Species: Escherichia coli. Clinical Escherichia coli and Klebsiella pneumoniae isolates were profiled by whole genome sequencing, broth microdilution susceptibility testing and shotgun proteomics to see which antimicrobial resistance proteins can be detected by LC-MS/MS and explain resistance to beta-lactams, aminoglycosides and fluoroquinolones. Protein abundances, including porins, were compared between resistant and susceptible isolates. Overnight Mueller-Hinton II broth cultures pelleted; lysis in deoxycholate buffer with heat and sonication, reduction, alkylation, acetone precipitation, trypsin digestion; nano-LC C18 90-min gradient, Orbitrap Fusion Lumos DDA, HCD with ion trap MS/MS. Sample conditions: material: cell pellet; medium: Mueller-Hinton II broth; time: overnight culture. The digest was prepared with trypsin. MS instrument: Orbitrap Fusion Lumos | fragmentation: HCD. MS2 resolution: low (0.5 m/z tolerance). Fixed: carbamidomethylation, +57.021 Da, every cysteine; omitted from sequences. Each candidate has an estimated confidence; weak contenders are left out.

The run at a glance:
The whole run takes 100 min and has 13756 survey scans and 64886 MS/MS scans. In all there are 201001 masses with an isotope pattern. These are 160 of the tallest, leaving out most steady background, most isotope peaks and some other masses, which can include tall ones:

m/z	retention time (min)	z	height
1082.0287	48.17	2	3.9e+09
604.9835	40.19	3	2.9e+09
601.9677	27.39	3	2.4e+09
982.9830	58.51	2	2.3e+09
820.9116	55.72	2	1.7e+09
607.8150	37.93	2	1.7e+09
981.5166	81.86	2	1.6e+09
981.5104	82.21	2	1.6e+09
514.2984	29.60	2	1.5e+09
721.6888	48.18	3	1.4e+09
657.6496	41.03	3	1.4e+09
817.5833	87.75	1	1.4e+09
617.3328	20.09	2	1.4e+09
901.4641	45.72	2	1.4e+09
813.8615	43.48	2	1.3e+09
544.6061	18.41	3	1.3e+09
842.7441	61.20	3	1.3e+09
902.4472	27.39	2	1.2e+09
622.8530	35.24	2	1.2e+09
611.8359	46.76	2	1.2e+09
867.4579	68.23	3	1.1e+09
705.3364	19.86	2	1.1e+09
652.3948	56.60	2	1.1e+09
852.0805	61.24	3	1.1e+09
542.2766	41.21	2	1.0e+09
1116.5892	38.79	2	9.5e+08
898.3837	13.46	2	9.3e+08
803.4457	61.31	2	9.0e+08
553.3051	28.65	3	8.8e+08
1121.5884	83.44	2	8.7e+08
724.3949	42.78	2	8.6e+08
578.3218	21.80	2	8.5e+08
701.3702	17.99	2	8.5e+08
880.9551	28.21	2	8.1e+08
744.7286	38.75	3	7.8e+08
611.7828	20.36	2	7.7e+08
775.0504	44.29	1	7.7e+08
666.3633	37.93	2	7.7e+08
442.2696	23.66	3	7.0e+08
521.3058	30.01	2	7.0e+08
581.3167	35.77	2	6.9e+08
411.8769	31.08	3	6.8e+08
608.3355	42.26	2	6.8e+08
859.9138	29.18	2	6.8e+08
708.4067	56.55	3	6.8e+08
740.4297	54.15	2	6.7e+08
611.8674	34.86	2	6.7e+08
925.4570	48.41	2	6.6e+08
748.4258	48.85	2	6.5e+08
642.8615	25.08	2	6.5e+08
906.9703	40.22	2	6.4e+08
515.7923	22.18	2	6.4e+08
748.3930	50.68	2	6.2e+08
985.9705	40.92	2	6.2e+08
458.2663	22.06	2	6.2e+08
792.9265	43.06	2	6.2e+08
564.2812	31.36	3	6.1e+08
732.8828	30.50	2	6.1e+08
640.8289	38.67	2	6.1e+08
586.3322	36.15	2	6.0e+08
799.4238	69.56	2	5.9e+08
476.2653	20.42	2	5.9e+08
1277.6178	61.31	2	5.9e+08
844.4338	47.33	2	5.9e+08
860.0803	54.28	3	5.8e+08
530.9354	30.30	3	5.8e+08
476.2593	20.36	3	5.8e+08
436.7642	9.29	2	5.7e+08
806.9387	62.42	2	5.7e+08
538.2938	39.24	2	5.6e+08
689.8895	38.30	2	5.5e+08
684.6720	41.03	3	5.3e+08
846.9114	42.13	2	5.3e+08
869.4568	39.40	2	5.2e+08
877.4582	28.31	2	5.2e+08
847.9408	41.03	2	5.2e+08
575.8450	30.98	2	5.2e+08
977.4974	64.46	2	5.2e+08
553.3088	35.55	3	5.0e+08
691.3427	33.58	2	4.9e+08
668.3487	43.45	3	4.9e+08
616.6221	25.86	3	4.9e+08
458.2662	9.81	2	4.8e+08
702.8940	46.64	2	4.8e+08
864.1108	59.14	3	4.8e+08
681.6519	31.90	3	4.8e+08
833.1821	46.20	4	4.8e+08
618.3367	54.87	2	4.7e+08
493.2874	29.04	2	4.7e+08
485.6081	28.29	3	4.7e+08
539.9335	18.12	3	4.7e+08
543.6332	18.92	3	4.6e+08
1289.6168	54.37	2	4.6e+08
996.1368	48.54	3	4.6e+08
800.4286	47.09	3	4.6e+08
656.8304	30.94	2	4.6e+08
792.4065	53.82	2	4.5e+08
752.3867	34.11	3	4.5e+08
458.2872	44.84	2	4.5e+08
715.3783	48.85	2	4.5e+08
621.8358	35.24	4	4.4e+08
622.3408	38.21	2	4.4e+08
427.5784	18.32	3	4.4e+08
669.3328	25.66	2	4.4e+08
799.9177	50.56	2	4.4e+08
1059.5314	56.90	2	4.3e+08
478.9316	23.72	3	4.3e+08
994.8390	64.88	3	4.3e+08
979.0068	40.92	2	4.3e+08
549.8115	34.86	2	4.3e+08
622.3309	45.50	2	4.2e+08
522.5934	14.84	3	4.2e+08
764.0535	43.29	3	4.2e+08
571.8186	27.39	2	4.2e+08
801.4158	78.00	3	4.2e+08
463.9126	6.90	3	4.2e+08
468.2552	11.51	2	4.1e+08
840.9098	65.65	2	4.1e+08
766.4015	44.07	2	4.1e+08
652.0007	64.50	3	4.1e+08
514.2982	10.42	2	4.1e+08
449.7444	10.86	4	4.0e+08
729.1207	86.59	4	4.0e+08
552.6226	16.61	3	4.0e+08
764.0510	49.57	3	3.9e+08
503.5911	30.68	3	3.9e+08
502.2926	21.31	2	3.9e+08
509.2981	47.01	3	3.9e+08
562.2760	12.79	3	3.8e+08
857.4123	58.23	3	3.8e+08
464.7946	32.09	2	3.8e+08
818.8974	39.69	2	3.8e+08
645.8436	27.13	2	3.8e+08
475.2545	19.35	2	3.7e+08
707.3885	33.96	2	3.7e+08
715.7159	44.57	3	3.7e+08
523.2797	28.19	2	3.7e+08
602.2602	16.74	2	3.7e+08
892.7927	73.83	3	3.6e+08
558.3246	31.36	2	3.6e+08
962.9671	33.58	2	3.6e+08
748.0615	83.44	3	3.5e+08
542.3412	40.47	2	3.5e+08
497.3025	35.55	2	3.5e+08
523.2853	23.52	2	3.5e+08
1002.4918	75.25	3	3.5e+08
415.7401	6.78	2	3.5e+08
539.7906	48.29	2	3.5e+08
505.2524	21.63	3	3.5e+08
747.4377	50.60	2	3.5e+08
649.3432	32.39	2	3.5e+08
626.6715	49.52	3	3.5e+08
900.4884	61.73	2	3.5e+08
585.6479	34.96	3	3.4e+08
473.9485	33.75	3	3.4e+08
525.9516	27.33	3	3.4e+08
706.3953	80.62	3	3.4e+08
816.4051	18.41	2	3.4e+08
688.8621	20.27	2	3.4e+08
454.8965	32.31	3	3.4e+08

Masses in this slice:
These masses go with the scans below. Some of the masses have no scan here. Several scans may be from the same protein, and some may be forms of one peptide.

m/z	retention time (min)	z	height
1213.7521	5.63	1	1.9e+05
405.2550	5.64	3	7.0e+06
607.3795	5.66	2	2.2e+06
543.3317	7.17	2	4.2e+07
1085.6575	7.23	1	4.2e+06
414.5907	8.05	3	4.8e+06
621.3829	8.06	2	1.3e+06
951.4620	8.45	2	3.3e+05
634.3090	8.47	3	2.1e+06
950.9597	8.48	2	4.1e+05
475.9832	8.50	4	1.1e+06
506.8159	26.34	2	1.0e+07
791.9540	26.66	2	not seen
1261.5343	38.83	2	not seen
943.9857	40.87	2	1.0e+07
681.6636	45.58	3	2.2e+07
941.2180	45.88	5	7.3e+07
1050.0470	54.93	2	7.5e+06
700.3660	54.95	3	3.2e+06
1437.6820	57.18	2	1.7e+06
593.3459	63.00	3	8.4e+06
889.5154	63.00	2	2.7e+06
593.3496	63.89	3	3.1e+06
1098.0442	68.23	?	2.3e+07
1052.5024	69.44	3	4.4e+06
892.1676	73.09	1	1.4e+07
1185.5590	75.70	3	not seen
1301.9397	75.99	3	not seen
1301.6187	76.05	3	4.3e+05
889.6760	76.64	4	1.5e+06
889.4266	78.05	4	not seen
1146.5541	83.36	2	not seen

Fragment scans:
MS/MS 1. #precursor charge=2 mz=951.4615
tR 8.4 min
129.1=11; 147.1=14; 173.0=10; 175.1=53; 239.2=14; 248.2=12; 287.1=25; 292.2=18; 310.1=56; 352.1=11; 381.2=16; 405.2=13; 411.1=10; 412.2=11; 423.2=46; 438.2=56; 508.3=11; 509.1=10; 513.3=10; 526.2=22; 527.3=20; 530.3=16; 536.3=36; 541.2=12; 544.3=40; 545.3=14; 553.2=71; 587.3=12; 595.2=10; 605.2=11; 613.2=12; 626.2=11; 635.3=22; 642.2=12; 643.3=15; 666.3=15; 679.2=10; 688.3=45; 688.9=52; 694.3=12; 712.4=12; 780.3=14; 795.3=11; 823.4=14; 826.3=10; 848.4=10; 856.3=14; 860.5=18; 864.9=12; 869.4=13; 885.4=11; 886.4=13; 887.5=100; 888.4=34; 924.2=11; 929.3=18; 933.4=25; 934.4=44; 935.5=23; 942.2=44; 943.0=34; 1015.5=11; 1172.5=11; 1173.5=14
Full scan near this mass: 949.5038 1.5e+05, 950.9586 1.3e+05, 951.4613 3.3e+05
Annotated peaks: y(1) = 175.1, y(4) = 544.3, y(12)^2 = 688.3, y(15)^2 = 864.9, b(2) = 173.0, b(3) = 310.1, b(4) = 411.1, b(5) = 526.2, b(6) = 613.2, b(7) = 712.4, y(3)-H2O = 412.2, y(5)-NH3 = 642.2, y(7)-NH3 = 869.4, y(10)-NH3 = 1172.5, b(3)-H2O = 292.2, b(6)-H2O = 595.2, b(7)-H2O = 694.3, y(7) or b(9) = 886.4, y(8) or b(10) = 1015.5, parent-H2O^2 = 942.2, y(4) 13C = 545.3
Peptide candidates: {"ATHTDSVSSEQVDNVRR isolated at M+1": 0.99}
From: GTP pyrophosphokinase (relA, P0AG22)

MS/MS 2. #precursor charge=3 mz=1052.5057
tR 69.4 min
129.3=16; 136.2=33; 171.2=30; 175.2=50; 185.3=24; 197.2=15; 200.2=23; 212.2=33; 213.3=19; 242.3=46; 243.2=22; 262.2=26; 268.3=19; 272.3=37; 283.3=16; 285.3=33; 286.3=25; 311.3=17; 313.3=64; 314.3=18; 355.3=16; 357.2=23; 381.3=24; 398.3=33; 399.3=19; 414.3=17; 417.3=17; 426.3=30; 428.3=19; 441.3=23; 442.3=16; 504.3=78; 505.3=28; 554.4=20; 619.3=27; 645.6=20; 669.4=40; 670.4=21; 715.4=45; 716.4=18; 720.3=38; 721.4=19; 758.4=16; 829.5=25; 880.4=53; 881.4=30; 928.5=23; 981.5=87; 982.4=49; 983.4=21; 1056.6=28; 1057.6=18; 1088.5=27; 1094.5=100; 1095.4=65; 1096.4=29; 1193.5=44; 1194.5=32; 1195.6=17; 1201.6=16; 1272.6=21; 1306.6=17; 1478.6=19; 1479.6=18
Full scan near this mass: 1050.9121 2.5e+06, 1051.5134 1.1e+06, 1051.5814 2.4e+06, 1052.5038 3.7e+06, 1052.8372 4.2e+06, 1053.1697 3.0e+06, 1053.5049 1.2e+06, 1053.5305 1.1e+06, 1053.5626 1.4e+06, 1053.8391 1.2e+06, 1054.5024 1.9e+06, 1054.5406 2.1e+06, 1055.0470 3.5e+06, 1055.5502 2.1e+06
Annotated peaks: y(1) = 175.2, y(2) = 262.2, y(4) = 504.3, y(5) = 619.3, y(6) = 720.3, y(7) = 880.4, y(8) = 981.5, y(9) = 1094.5, y(10) = 1193.5, y(11) = 1306.6, y(13) = 1478.6, b(2) = 171.2, b(3) = 242.3, b(4) = 313.3, b(5) = 426.3, b(7) = 554.4, b(8) = 669.4, b(23)^2 = 1088.5, a(4) = 285.3, a(5) = 398.3, y(4) 13C = 505.3, b(8) 13C = 670.4, y(6) 13C = 721.4, y(7) 13C = 881.4, y(8) 13C = 982.4, y(9) 13C = 1095.4, y(10) 13C = 1194.5, y(13) 13C = 1479.6
Peptide candidates: {"LGAALGADPATFM[Oxidation]GM[Oxidation]AGLGDLVLTCTDNQSR": 0.90}
From: Glycerol-3-phosphate dehydrogenase [NAD(P)+] (gpsA, P0A6S9)

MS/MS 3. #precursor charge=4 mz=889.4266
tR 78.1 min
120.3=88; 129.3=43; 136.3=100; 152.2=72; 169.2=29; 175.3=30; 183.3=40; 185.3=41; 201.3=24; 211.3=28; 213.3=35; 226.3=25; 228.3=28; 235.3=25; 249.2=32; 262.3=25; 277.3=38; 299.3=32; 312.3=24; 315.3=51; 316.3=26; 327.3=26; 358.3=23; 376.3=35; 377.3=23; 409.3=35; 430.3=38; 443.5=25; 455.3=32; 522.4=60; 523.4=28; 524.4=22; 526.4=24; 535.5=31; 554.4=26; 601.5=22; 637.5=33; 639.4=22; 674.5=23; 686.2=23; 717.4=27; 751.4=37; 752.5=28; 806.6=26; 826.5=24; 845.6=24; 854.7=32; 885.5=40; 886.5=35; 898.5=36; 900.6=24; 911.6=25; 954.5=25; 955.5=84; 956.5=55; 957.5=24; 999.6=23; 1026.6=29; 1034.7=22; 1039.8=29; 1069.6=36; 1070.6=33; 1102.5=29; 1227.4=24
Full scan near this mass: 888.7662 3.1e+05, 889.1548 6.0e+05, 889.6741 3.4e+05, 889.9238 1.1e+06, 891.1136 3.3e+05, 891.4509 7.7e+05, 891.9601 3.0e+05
Annotated peaks: y(1) = 175.3, y(2) = 262.3, y(3) = 409.3, y(4) = 522.4, y(5) = 637.5, y(6) = 751.4, y(6)^2 = 376.3, y(7) = 898.5, y(8) = 955.5, y(9) = 1102.5, b(4)^2 = 249.2, b(5) = 554.4, b(6) = 717.4, b(8) = 885.5, b(8)^2 = 443.5, b(10) = 1069.6, b(10)^2 = 535.5, b(16)^2 = 854.7, b(18)^2 = 954.5, b(19)^2 = 1034.7, b(23)^2 = 1227.4, b(16)-H2O^2 = 845.6, Imm-F = 120.3, Imm-Y = 136.3, y(4) 13C = 523.4, y(8) 13C = 956.5
Peptide candidates: {"ENRPGYPAIAISDVSHISCVGNDFGFNDIFSR": 0.99}
From: Phosphoheptose isomerase (gmhA, P63225)

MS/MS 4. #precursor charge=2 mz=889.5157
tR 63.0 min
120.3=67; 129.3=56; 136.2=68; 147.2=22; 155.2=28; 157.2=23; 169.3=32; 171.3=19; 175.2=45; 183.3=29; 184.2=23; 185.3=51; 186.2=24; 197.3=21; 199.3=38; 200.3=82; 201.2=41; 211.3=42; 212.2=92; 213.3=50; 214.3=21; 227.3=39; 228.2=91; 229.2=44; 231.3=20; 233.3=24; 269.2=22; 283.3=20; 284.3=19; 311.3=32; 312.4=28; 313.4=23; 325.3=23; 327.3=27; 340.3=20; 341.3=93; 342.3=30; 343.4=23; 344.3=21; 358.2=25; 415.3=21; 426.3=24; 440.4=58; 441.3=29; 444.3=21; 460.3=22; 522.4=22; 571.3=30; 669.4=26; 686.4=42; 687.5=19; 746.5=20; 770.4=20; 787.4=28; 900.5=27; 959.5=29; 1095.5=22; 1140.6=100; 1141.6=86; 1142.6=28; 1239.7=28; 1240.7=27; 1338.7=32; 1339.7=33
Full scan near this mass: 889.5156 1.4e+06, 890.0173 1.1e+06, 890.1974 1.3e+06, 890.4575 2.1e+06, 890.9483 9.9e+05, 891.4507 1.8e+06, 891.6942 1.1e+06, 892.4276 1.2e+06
Annotated peaks: y(1) = 175.2, y(10) = 1140.6, y(11) = 1239.7, y(12) = 1338.7, b(2) = 228.2, b(3) = 341.3, b(4) = 440.4, b(9) = 959.5, y(1)-H2O = 157.2, b(5)-NH3 = 522.4, a(2) = 200.3, Imm-F = 120.3, y(10) 13C = 1141.6, y(11) 13C = 1240.7, y(12) 13C = 1339.7
Peptide candidates: {"NILVVVPSHVFGEVLR": 0.98}
From: Glycerol-3-phosphate dehydrogenase [NAD(P)+] (gpsA, P0A6S9)

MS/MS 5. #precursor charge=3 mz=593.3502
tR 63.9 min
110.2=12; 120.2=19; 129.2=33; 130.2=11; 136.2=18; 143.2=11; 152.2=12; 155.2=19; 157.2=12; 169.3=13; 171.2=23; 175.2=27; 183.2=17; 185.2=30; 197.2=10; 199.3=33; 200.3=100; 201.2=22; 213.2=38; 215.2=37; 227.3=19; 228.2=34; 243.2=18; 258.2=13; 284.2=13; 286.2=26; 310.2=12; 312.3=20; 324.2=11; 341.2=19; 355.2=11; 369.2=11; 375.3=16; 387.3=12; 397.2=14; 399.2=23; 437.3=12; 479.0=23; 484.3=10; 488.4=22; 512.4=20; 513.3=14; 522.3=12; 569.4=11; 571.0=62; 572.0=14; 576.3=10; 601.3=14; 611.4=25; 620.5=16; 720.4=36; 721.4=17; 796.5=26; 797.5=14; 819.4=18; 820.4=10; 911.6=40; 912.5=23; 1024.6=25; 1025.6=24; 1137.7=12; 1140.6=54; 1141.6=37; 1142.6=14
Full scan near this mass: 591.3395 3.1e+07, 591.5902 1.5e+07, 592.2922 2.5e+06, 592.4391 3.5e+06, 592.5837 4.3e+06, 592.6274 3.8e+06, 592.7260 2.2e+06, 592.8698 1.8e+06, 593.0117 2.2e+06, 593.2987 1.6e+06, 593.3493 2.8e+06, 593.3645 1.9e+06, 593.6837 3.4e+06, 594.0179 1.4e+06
Same neutral mass as scan 4, in a different charge state. Recurring here: scan 4's b(2), b(3), y(1) and y(10).
Annotated peaks: y(1) = 175.2, y(3) = 387.3, y(6) = 720.4, y(7) = 819.4, y(8)^2 = 479.0, y(10) = 1140.6, y(10)^2 = 571.0, b(2) = 228.2, b(3) = 341.2, y(1)-H2O = 157.2, y(3)-H2O = 369.2, b(3)-NH3 = 324.2, a(2) = 200.3, y(9)^2 or b(5)-NH3 = 522.3, y(11)^2 or b(6)-H2O = 620.5, Imm-H = 110.2, Imm-F = 120.2, y(6) 13C = 721.4, y(7) 13C = 820.4, y(10) 13C = 1141.6
Peptide candidates: {"NILVVVPSHVFGEVLR": 0.99}
From: Glycerol-3-phosphate dehydrogenase [NAD(P)+] (gpsA, P0A6S9)

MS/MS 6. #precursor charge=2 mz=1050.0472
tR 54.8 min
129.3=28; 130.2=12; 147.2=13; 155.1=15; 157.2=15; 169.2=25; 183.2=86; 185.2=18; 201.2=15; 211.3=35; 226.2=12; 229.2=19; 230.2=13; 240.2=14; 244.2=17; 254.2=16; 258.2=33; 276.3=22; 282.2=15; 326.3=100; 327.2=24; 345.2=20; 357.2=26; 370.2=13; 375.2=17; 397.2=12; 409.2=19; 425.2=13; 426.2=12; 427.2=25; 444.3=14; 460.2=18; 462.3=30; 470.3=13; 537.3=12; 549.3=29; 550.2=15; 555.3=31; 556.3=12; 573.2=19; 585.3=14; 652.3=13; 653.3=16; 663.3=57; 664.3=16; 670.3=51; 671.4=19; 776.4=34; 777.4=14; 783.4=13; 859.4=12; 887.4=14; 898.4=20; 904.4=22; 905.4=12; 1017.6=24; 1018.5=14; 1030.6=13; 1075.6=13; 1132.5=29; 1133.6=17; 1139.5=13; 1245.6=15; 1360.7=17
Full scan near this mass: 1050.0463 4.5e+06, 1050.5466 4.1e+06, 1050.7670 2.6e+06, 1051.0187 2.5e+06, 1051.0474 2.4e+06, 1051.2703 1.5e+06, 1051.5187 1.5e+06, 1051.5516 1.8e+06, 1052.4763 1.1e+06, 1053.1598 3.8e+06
Annotated peaks: y(1) = 147.2, y(3) = 375.2, y(4) = 462.3, y(5) = 549.3, y(6) = 663.3, y(7) = 776.4, y(8) = 904.4, y(9) = 1017.6, y(10) = 1132.5, y(11) = 1245.6, y(12) = 1360.7, b(2) = 185.2, b(3) = 282.2, y(3)-H2O = 357.2, y(8)-NH3 = 887.4, a(2) = 157.2, a(3) = 254.2, y(6) 13C = 664.3, y(7) 13C = 777.4, y(8) 13C = 905.4, y(9) 13C = 1018.5, y(10) 13C = 1133.6
Peptide candidates: {"IAPLDTQDIDLQINSSVEK": 0.99}
From: Citrate lyase acyl carrier protein (citD, P69331)

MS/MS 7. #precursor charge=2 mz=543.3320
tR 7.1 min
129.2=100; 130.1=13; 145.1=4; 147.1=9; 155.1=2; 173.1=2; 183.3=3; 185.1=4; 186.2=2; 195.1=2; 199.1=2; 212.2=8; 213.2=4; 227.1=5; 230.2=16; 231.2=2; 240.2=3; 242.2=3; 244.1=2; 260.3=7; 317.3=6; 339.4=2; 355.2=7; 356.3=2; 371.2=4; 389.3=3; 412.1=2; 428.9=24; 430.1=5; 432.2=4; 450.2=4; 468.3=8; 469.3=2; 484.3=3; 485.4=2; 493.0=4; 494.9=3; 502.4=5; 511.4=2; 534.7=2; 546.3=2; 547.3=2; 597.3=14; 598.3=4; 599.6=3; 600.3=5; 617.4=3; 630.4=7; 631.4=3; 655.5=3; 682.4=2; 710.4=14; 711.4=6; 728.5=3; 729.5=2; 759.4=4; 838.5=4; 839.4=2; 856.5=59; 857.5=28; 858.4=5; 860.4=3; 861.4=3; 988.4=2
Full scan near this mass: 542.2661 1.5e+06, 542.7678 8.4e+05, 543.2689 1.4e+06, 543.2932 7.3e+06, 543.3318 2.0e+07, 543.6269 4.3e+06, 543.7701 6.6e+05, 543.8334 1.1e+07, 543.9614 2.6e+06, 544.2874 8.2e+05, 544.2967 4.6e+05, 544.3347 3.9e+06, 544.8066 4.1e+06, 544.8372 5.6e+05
Annotated peaks: y(1) = 147.1, y(2) = 260.3, y(3) = 389.3, y(4) = 502.4, y(5) = 630.4, y(6) = 759.4, y(7) = 856.5, y(7)^2 = 428.9, b(2) = 230.2, y(1)-H2O = 129.2, y(2)-H2O = 242.2, y(4)-H2O = 484.3, y(7)-H2O = 838.5, b(2)-H2O = 212.2, y(5) 13C = 631.4, y(7) 13C = 857.5
Peptide candidates: {"TKPEKLELK": 0.99}
From: Large ribosomal subunit protein bL33 (rpmG, P0A7P1)

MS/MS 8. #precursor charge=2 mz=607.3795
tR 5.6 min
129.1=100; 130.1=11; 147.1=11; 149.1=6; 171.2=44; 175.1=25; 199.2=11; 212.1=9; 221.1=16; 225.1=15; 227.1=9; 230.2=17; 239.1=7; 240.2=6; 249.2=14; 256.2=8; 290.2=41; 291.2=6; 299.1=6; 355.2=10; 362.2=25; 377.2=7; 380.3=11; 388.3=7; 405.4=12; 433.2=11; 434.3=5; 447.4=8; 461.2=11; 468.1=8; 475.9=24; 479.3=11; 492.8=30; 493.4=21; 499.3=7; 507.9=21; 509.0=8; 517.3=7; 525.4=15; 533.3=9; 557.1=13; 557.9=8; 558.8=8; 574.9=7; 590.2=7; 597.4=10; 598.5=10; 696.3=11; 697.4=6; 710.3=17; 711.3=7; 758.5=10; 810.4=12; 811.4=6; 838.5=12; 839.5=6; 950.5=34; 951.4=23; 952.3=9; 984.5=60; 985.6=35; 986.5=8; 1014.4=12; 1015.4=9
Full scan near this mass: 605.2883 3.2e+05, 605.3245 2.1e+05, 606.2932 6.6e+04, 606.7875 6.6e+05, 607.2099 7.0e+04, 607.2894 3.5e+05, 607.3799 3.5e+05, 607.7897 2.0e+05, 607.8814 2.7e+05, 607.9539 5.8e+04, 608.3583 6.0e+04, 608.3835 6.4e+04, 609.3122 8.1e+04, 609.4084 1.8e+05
Against scan 7, this peptide measures about 128.10 Da heavier. Recurring here: scan 7's b(2) and y(1). Moved by the same mass, divided by the ion's charge: that scan's y(2) to 388.3 (y(3) here), y(3) to 517.3 (y(4) here), y(5) to 758.5 (y(6) here), y(7) to 984.5 (y(8) here), y(7)^2 to 492.8 (y(8)^2 here).
Annotated peaks: y(1) = 147.1, y(3) = 388.3, y(4) = 517.3, y(6) = 758.5, y(8) = 984.5, y(8)^2 = 492.8, y(9)^2 = 557.1, b(2) = 230.2, y(1)-H2O = 129.1, y(4)-H2O = 499.3, b(2)-H2O = 212.1, a(3) = 299.1, parent-H2O^2 = 598.5, y(8) 13C = 985.6
Peptide candidates: {"TKPEKLELKK": 0.99}
From: Large ribosomal subunit protein bL33 (rpmG, P0A7P1)

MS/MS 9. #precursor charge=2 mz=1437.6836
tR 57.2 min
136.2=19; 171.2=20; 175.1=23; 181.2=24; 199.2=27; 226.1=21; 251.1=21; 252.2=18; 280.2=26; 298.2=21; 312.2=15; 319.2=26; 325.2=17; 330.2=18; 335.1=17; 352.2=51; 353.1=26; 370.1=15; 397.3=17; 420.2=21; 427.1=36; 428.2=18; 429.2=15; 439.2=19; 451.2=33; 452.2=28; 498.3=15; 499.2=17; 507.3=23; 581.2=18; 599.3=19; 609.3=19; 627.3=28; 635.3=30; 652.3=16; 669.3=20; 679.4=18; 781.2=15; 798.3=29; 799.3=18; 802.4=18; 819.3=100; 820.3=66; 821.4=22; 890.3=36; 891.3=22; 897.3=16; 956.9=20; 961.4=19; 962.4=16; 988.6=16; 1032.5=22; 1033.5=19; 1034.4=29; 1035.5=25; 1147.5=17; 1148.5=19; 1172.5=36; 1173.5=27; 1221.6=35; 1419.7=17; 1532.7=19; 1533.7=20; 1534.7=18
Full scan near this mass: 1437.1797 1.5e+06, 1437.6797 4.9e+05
Annotated peaks: y(1) = 175.1, y(10) = 1148.5, b(3) = 352.2, b(7) = 781.2, y(4)-NH3 = 507.3, b(6)-H2O = 635.3, Imm-Y = 136.2
Peptide candidates: {"FGM[Oxidation]MLGQGMDVQSAQEKIGQVVEGYR": 0.25}
From: Glycerol-3-phosphate dehydrogenase [NAD(P)+] (gpsA, P0A6S9), if the peptide is right

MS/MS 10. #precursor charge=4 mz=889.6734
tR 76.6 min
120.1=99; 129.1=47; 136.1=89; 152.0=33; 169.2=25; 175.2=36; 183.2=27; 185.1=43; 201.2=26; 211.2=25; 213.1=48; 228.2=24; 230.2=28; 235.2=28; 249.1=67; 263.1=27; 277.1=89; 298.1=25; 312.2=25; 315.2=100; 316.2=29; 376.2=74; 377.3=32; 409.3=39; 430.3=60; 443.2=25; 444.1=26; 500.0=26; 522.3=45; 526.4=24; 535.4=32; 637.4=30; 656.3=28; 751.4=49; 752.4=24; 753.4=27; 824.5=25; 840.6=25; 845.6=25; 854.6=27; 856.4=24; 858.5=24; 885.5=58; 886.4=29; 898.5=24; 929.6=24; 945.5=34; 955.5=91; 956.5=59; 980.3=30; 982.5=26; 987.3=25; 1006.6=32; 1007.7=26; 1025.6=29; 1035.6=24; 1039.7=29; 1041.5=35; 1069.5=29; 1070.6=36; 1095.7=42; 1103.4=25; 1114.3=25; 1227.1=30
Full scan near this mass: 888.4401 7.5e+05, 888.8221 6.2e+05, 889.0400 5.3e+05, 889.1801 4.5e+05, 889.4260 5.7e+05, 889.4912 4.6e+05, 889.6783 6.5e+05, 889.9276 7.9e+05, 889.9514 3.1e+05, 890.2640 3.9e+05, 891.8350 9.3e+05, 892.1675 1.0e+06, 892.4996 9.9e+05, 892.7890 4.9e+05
Annotated peaks: y(1) = 175.2, y(3) = 409.3, y(4) = 522.3, y(5) = 637.4, y(6) = 751.4, y(6)^2 = 376.2, y(7) = 898.5, y(8) = 955.5, y(14)^2 = 824.5, b(4)^2 = 249.1, b(8) = 885.5, b(8)^2 = 443.2, b(9)^2 = 500.0, b(10) = 1069.5, b(10)^2 = 535.4, b(16)^2 = 854.6, b(23)^2 = 1227.1, b(16)-H2O^2 = 845.6, b(18)-H2O^2 = 945.5, b(19)-H2O^2 = 1025.6, Imm-F = 120.1, Imm-Y = 136.1, y(6) 13C = 752.4, b(8) 13C = 886.4, y(8) 13C = 956.5
Peptide candidates: {"ENRPGYPAIAISDVSHISCVGNDFGFNDIFSR isolated at M+1": 0.75}
From: Phosphoheptose isomerase (gmhA, P63225), if the peptide is right

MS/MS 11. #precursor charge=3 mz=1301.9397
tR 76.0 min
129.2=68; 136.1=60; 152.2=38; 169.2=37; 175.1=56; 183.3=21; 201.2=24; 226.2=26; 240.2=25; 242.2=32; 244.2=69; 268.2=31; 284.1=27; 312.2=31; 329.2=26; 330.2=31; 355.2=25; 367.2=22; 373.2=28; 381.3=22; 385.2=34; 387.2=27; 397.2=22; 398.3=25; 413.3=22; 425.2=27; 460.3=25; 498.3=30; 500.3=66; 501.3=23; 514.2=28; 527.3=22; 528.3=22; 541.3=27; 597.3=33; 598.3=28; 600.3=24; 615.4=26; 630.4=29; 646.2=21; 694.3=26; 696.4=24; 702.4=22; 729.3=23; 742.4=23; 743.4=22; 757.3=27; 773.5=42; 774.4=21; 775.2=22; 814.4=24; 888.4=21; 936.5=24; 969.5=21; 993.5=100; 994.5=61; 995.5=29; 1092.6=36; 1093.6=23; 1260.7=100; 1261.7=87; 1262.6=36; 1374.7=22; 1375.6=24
Annotated peaks: y(1) = 175.1, y(3) = 387.2, y(4) = 500.3, y(5) = 615.4, y(6) = 702.4, y(7) = 773.5, y(8) = 936.5, y(9) = 993.5, y(10) = 1092.6, y(12) = 1260.7, y(13) = 1374.7, b(6) = 646.2, b(7) = 775.2, b(8) = 888.4, b(5)-H2O = 541.3, b(7)-H2O = 757.3, Imm-Y = 136.1, y(4) 13C = 501.3, y(7) 13C = 774.4, y(9) 13C = 994.5, y(10) 13C = 1093.6, y(12) 13C = 1261.7
Peptide candidates: {"ETCPASELVVGM[Oxidation]QCGGSDAFSGVTANPAVGYASDLLVR isolated at M+2": 0.55, "ETCPASELVVGM[Oxidation]QCGGSDAFSGVTAN[Deamidated]PAVGYASDLLVR isolated at M+1": 0.30}
Either deamidation, or the instrument picked a heavier isotope.
From: Galactarate dehydratase (L-threo-forming) (garD, P39829)

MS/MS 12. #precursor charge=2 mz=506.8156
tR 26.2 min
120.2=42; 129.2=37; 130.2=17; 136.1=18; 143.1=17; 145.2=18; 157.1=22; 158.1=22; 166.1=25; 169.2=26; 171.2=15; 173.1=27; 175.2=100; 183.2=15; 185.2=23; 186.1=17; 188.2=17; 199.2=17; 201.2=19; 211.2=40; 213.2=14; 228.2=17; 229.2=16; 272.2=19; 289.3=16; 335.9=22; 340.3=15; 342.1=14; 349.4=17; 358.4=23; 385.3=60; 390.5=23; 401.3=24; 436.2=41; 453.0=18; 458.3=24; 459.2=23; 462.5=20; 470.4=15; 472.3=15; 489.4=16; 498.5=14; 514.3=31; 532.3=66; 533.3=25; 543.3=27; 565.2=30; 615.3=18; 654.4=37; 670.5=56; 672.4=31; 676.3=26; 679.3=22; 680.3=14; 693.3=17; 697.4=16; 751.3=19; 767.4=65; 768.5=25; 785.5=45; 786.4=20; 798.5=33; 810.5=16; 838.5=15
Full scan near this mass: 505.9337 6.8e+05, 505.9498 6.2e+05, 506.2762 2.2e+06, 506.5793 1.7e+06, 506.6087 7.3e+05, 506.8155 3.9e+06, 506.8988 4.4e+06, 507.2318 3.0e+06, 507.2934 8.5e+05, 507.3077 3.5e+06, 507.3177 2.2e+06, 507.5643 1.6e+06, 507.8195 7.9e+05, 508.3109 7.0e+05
Annotated peaks: y(1) = 175.2, y(4) = 472.3, y(5) = 543.3, y(5)^2 = 272.2, y(6) = 672.4, y(7) = 785.5, b(2) = 228.2, b(4) = 470.4, b(6) = 654.4, b(7) = 767.4, b(8) = 838.5, y(3)-NH3 = 342.1, b(2)-NH3 = 211.2, y(7) 13C = 786.4
Peptide candidates: {"ARLEALLAR": 0.99}
From: Citrate lyase acyl carrier protein (citD, P69331)

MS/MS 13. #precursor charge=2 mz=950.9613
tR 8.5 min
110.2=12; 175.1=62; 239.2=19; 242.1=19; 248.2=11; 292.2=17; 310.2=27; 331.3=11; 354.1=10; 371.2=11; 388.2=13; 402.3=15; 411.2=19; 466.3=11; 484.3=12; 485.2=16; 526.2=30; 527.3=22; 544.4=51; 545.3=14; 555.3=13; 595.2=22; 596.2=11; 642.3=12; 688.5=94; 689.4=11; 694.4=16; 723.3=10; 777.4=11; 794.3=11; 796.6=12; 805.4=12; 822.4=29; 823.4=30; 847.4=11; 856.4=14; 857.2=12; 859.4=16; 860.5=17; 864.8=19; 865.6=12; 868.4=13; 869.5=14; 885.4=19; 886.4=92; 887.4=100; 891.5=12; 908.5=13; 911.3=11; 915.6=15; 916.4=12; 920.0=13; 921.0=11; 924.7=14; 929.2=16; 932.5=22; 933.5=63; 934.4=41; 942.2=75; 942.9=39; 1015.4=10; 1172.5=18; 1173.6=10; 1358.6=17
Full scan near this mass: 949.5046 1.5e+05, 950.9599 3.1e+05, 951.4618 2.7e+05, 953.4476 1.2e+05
Annotated peaks: y(1) = 175.1, y(2) = 331.3, y(4) = 544.4, y(7) = 886.4, y(12)^2 = 688.5, y(14)^2 = 796.6, y(16)^2 = 915.6, b(3) = 310.2, b(4) = 411.2, b(5) = 526.2, b(10) = 1015.4, y(5)-NH3 = 642.3, y(7)-NH3 = 869.5, y(10)-NH3 = 1172.5, b(3)-H2O = 292.2, b(6)-H2O = 595.2, b(7)-H2O = 694.4, b(9)-H2O = 868.4, parent-H2O^2 = 942.2, parent-NH3^2 = 942.9, Imm-H = 110.2, y(4) 13C = 545.3, b(6)-H2O 13C = 596.2, y(10)-NH3 13C = 1173.6
Peptide candidates: {"ATHTDSVSSEQVDNVRR": 0.99}
From: GTP pyrophosphokinase (relA, P0AG22)

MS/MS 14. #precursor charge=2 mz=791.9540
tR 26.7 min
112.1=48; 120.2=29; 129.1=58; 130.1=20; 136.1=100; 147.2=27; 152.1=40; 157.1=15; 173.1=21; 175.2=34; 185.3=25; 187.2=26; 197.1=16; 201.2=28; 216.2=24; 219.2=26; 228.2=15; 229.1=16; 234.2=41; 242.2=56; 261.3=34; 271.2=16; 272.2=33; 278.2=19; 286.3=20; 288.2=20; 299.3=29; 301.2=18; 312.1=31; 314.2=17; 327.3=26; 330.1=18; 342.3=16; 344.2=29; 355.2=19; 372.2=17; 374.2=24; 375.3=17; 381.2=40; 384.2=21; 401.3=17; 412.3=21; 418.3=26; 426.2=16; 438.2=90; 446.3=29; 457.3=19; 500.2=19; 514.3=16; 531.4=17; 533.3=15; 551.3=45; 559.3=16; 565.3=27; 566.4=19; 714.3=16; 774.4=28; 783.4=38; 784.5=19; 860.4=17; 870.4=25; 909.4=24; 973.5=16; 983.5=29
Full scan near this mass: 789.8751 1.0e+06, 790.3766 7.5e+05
Annotated peaks: y(1) = 147.2, y(7) = 783.4, y(8) = 870.4, y(9) = 983.5, b(3) = 272.2, b(5) = 500.2, y(1)-H2O = 129.1, y(3)-H2O = 327.3, y(7) 13C = 784.5
Peptide candidates: {"SAIVEVLSPGQRPTK isolated at M+1": 0.60, "ALAVARTLADSPEIR": 0.05}
The evidence is split between these peptides.
From: Galactarate dehydratase (L-threo-forming) (garD, P39829), if the peptide is right

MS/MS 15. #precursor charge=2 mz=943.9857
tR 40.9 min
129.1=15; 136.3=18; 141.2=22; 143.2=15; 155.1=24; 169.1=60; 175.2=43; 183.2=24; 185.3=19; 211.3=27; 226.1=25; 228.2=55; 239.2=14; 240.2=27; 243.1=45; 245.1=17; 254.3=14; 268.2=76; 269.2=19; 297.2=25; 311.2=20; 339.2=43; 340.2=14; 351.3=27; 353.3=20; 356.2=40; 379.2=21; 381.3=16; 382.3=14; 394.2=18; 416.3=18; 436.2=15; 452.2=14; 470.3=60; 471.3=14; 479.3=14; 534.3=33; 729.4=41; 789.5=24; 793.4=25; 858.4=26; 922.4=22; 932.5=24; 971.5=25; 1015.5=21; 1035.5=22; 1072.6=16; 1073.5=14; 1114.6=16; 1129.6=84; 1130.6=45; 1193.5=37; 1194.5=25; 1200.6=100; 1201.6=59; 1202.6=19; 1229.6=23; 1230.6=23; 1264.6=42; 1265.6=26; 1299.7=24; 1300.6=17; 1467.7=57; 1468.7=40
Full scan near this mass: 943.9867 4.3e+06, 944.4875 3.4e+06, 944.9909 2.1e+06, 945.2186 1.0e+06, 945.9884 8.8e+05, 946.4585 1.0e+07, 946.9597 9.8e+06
Annotated peaks: y(1) = 175.2, y(4) = 534.3, y(7) = 793.4, y(8) = 922.4, y(9) = 1035.5, y(11) = 1193.5, y(12) = 1264.6, b(2) = 228.2, b(3) = 356.2, b(3)-NH3 = 339.2, b(4)-NH3 = 436.2, y(11) 13C = 1194.5, y(12) 13C = 1265.6
Peptide candidates: {"INQPAVAGTLESGDVM[Oxidation]IR": 0.99}
From: Citrate lyase acyl carrier protein (citD, P69331)

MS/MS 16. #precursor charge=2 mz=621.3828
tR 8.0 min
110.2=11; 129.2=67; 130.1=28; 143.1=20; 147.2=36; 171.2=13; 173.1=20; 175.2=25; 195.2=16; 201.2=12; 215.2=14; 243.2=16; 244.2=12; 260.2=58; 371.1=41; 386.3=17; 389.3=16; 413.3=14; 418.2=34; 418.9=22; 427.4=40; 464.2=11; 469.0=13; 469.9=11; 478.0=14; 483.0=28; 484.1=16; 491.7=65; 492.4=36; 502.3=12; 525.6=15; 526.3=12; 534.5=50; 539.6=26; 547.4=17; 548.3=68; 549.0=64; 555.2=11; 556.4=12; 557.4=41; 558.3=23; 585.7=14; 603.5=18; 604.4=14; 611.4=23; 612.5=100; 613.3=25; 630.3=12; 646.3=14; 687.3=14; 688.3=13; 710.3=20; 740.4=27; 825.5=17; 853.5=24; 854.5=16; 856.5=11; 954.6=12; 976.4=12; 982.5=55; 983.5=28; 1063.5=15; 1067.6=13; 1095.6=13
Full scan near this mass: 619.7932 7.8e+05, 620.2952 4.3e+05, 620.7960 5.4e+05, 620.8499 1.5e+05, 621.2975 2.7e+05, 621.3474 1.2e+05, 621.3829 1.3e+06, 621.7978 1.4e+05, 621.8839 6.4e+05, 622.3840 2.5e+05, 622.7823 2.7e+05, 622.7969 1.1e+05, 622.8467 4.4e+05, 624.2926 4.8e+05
Against scan 7, the neutral mass is about 156.10 Da heavier. Recurring here: scan 7's y(1), y(2), y(3), y(4), y(5) and y(7). Shifted by that mass: that scan's b(2) to 386.3 (b(3) here).
Annotated peaks: y(1) = 147.2, y(2) = 260.2, y(3) = 389.3, y(4) = 502.3, y(5) = 630.3, y(7) = 856.5, b(3) = 386.3, b(6) = 740.4, b(7) = 853.5, b(7)^2 = 427.4, b(8) = 982.5, b(8)^2 = 491.7, b(9) = 1095.6, b(9)^2 = 548.3, y(2)-NH3 = 243.2, a(1) = 129.2, y(9)-H2O or a(9) = 1067.6, parent-H2O^2 = 612.5, b(7) 13C = 854.5, b(8) 13C = 983.5
Peptide candidates: {"RTKPEKLELK": 0.99}
From: Large ribosomal subunit protein bL33 (rpmG, P0A7P1)

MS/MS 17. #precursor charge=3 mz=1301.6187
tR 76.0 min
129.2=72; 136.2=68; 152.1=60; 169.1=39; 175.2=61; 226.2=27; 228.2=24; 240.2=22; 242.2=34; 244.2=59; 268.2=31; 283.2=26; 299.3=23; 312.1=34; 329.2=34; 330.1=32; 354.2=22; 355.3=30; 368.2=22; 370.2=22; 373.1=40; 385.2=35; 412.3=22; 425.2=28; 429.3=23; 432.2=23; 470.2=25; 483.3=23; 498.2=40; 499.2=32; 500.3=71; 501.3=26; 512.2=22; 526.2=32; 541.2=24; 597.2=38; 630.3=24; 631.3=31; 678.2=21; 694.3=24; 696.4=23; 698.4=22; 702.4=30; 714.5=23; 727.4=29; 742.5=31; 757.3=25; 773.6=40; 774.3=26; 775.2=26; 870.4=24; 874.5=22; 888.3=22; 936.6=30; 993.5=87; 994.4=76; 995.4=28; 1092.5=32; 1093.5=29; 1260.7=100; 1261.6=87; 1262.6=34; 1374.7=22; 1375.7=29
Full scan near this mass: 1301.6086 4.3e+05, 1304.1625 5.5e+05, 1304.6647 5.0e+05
Annotated peaks: y(1) = 175.2, y(4) = 500.3, y(6) = 702.4, y(7) = 773.6, y(8) = 936.6, y(9) = 993.5, y(10) = 1092.5, y(12) = 1260.7, y(13) = 1374.7, b(8) = 888.3, y(3)-NH3 = 370.2, y(4)-NH3 = 483.3, b(3)-H2O = 373.1, b(4)-H2O = 470.2, b(5)-H2O = 541.2, b(7)-H2O = 757.3, b(8)-H2O = 870.4, Imm-Y = 136.2, y(4) 13C = 501.3, y(12) 13C = 1261.6
Peptide candidates: {"ETCPASELVVGM[Oxidation]QCGGSDAFSGVTANPAVGYASDLLVR isolated at M+1": 0.65, "ETCPASELVVGM[Oxidation]QCGGSDAFSGVTAN[Deamidated]PAVGYASDLLVR": 0.20}
Either deamidation, or the instrument picked a heavier isotope.
From: Galactarate dehydratase (L-threo-forming) (garD, P39829)

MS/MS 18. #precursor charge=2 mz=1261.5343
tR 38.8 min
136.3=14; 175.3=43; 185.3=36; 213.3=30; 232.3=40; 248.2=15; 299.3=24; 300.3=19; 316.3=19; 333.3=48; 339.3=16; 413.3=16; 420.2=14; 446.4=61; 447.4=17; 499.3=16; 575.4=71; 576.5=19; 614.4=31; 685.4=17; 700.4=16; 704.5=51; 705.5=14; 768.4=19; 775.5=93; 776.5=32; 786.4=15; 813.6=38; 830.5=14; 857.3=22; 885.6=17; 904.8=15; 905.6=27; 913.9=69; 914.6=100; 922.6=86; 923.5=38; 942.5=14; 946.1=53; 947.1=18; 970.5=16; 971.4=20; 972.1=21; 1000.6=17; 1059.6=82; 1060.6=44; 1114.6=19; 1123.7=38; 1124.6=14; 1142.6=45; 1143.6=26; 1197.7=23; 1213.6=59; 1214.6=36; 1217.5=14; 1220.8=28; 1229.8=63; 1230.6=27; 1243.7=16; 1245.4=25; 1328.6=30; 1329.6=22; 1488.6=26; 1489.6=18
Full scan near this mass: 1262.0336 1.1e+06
Annotated peaks: y(1) = 175.3, y(2) = 232.3, y(3) = 333.3, y(4) = 446.4, y(5) = 575.4, y(6) = 704.5, y(7) = 775.5, y(8) = 922.6, y(9) = 1059.6, y(17)^2 = 946.1, b(2) = 213.3, b(3) = 300.3, b(10) = 970.5, y(3)-NH3 = 316.3, y(8)-NH3 = 905.6, b(5)-H2O = 499.3, b(6)-H2O = 614.4, a(2) = 185.3, a(10) = 942.5, y(4) 13C = 447.4, y(5) 13C = 576.5, y(6) 13C = 705.5, y(7) 13C = 776.5, y(8) 13C = 923.5, y(9) 13C = 1060.6
Peptide candidates: {"VLSCGN[Deamidated]GGSHCDAM[Oxidation]HFAEELTGR": 0.90}
From: Phosphoheptose isomerase (gmhA, P63225)

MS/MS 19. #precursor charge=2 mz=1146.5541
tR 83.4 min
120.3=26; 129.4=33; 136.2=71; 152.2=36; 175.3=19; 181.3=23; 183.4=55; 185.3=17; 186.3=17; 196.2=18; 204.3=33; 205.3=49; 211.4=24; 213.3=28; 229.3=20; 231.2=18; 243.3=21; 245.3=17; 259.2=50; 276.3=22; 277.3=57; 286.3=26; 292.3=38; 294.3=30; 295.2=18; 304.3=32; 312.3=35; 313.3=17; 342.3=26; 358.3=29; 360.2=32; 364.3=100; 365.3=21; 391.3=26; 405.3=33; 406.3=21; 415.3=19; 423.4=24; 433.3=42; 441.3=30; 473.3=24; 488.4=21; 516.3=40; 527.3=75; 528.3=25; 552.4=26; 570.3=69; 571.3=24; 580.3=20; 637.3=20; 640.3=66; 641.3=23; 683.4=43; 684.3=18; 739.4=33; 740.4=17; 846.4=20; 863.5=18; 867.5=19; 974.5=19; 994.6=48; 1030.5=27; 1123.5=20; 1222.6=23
Annotated peaks: y(2) = 204.3, y(3) = 364.3, y(4) = 527.3, y(5) = 640.3, y(6) = 739.4, y(7) = 867.5, y(8) = 1030.5, b(2) = 205.3, b(3) = 304.3, b(4) = 433.3, b(5) = 580.3, b(3)-H2O = 286.3, b(4)-H2O = 415.3, a(3) = 276.3, a(4) = 405.3, a(5) = 552.4, a(8) = 863.5, Imm-Y = 136.2, y(3) 13C = 365.3, y(4) 13C = 528.3, y(5) 13C = 641.3, y(6) 13C = 740.4
Peptide candidates: {"FGVEM[Oxidation]PITEEIYQVLYCGK": 0.99}
From: Glycerol-3-phosphate dehydrogenase [NAD(P)+] (gpsA, P0A6S9)

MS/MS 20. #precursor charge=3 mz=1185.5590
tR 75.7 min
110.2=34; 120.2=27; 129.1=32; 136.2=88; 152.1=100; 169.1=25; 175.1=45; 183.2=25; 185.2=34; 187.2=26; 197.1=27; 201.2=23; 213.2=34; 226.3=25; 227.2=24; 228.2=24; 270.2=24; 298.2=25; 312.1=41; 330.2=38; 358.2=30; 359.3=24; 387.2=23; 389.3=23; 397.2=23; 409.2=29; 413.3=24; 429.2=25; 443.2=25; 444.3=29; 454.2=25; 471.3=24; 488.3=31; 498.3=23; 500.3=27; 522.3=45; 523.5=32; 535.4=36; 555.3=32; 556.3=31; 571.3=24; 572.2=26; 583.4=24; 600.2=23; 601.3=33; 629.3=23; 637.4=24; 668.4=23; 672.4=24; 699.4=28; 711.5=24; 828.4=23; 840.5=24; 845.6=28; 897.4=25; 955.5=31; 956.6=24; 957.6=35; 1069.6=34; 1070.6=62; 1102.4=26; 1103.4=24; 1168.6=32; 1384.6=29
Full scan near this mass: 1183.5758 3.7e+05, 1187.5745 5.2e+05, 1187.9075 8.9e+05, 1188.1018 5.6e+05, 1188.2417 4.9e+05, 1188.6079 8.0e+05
Same neutral mass as scan 3, at another charge, but 2 min earlier. Recurring here: that scan's b(10), b(10)^2, y(1), y(3), y(4), y(5), y(8) and y(9).
Annotated peaks: y(1) = 175.1, y(3) = 409.2, y(4) = 522.3, y(5) = 637.4, y(8) = 955.5, y(9) = 1102.4, b(8)^2 = 443.2, b(10) = 1069.6, b(10)^2 = 535.4, b(13) = 1384.6, b(6)-H2O = 699.4, b(16)-H2O^2 = 845.6, Imm-H = 110.2, Imm-F = 120.2, Imm-Y = 136.2
Peptide candidates: {"ENRPGYPAIAISDVSHISCVGNDFGFNDIFSR": 0.90}
From: Phosphoheptose isomerase (gmhA, P63225)

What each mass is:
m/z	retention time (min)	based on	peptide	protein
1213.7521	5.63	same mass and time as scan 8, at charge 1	TKPEKLELKK	rpmG
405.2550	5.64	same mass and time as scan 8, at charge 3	TKPEKLELKK	rpmG
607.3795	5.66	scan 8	TKPEKLELKK	rpmG
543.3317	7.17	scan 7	TKPEKLELK	rpmG
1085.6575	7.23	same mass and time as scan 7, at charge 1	TKPEKLELK	rpmG
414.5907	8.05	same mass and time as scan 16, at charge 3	RTKPEKLELK	rpmG
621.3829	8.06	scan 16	RTKPEKLELK	rpmG
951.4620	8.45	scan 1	ATHTDSVSSEQVDNVRR isolated at M+1	relA
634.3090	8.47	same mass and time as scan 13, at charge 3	ATHTDSVSSEQVDNVRR	relA
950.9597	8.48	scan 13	ATHTDSVSSEQVDNVRR	relA
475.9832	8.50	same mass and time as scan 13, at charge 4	ATHTDSVSSEQVDNVRR	relA
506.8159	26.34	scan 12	ARLEALLAR	citD
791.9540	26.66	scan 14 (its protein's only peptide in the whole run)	SAIVEVLSPGQRPTK isolated at M+1 (uncertain)	garD, if the peptide is right (rests on one peptide)
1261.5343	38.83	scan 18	VLSCGN[Deamidated]GGSHCDAM[Oxidation]HFAEELTGR	gmhA
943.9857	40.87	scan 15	INQPAVAGTLESGDVM[Oxidation]IR	citD
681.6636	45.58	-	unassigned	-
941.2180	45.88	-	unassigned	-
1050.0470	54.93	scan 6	IAPLDTQDIDLQINSSVEK	citD
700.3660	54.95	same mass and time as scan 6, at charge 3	IAPLDTQDIDLQINSSVEK	citD
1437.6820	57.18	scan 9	FGM[Oxidation]MLGQGMDVQSAQEKIGQVVEGYR (only a guess)	gpsA, if the peptide is right
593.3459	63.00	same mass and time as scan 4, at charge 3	NILVVVPSHVFGEVLR	gpsA
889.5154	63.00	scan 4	NILVVVPSHVFGEVLR	gpsA
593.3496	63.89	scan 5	NILVVVPSHVFGEVLR	gpsA
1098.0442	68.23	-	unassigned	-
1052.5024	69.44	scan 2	LGAALGADPATFM[Oxidation]GM[Oxidation]AGLGDLVLTCTDNQSR	gpsA
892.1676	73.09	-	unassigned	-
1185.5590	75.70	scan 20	ENRPGYPAIAISDVSHISCVGNDFGFNDIFSR	gmhA
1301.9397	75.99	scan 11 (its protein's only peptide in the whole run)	ETCPASELVVGM[Oxidation]QCGGSDAFSGVTANPAVGYASDLLVR isolated at M+2 (uncertain)	garD (rests on one peptide)
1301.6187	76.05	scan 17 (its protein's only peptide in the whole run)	ETCPASELVVGM[Oxidation]QCGGSDAFSGVTANPAVGYASDLLVR isolated at M+1 (uncertain)	garD (rests on one peptide)
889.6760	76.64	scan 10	ENRPGYPAIAISDVSHISCVGNDFGFNDIFSR isolated at M+1 (uncertain)	gmhA, if the peptide is right
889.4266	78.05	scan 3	ENRPGYPAIAISDVSHISCVGNDFGFNDIFSR	gmhA
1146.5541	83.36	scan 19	FGVEM[Oxidation]PITEEIYQVLYCGK	gpsA

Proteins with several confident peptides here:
- Scans 2, 4, 5 and 19: 3 peptides of Glycerol-3-phosphate dehydrogenase [NAD(P)+] (gpsA, P0A6S9). These scans cover residues 78-93, 229-259 and 300-318 of its 339 residues. Scan 9 may belong here too.
- Scans 3, 18 and 20: 2 peptides of Phosphoheptose isomerase (gmhA, P63225). These scans cover residues 47-69 and 72-103 of its 192 residues. Scan 10 may belong here too.
- Scans 6, 12 and 15: 3 peptides of Citrate lyase acyl carrier protein (citD, P69331). These scans cover residues 3-39 and 77-85 of its 98 residues.
- Scans 7, 8 and 16: 3 peptides of Large ribosomal subunit protein bL33 (rpmG, P0A7P1). These scans cover residues 28-38 of its 55 residues.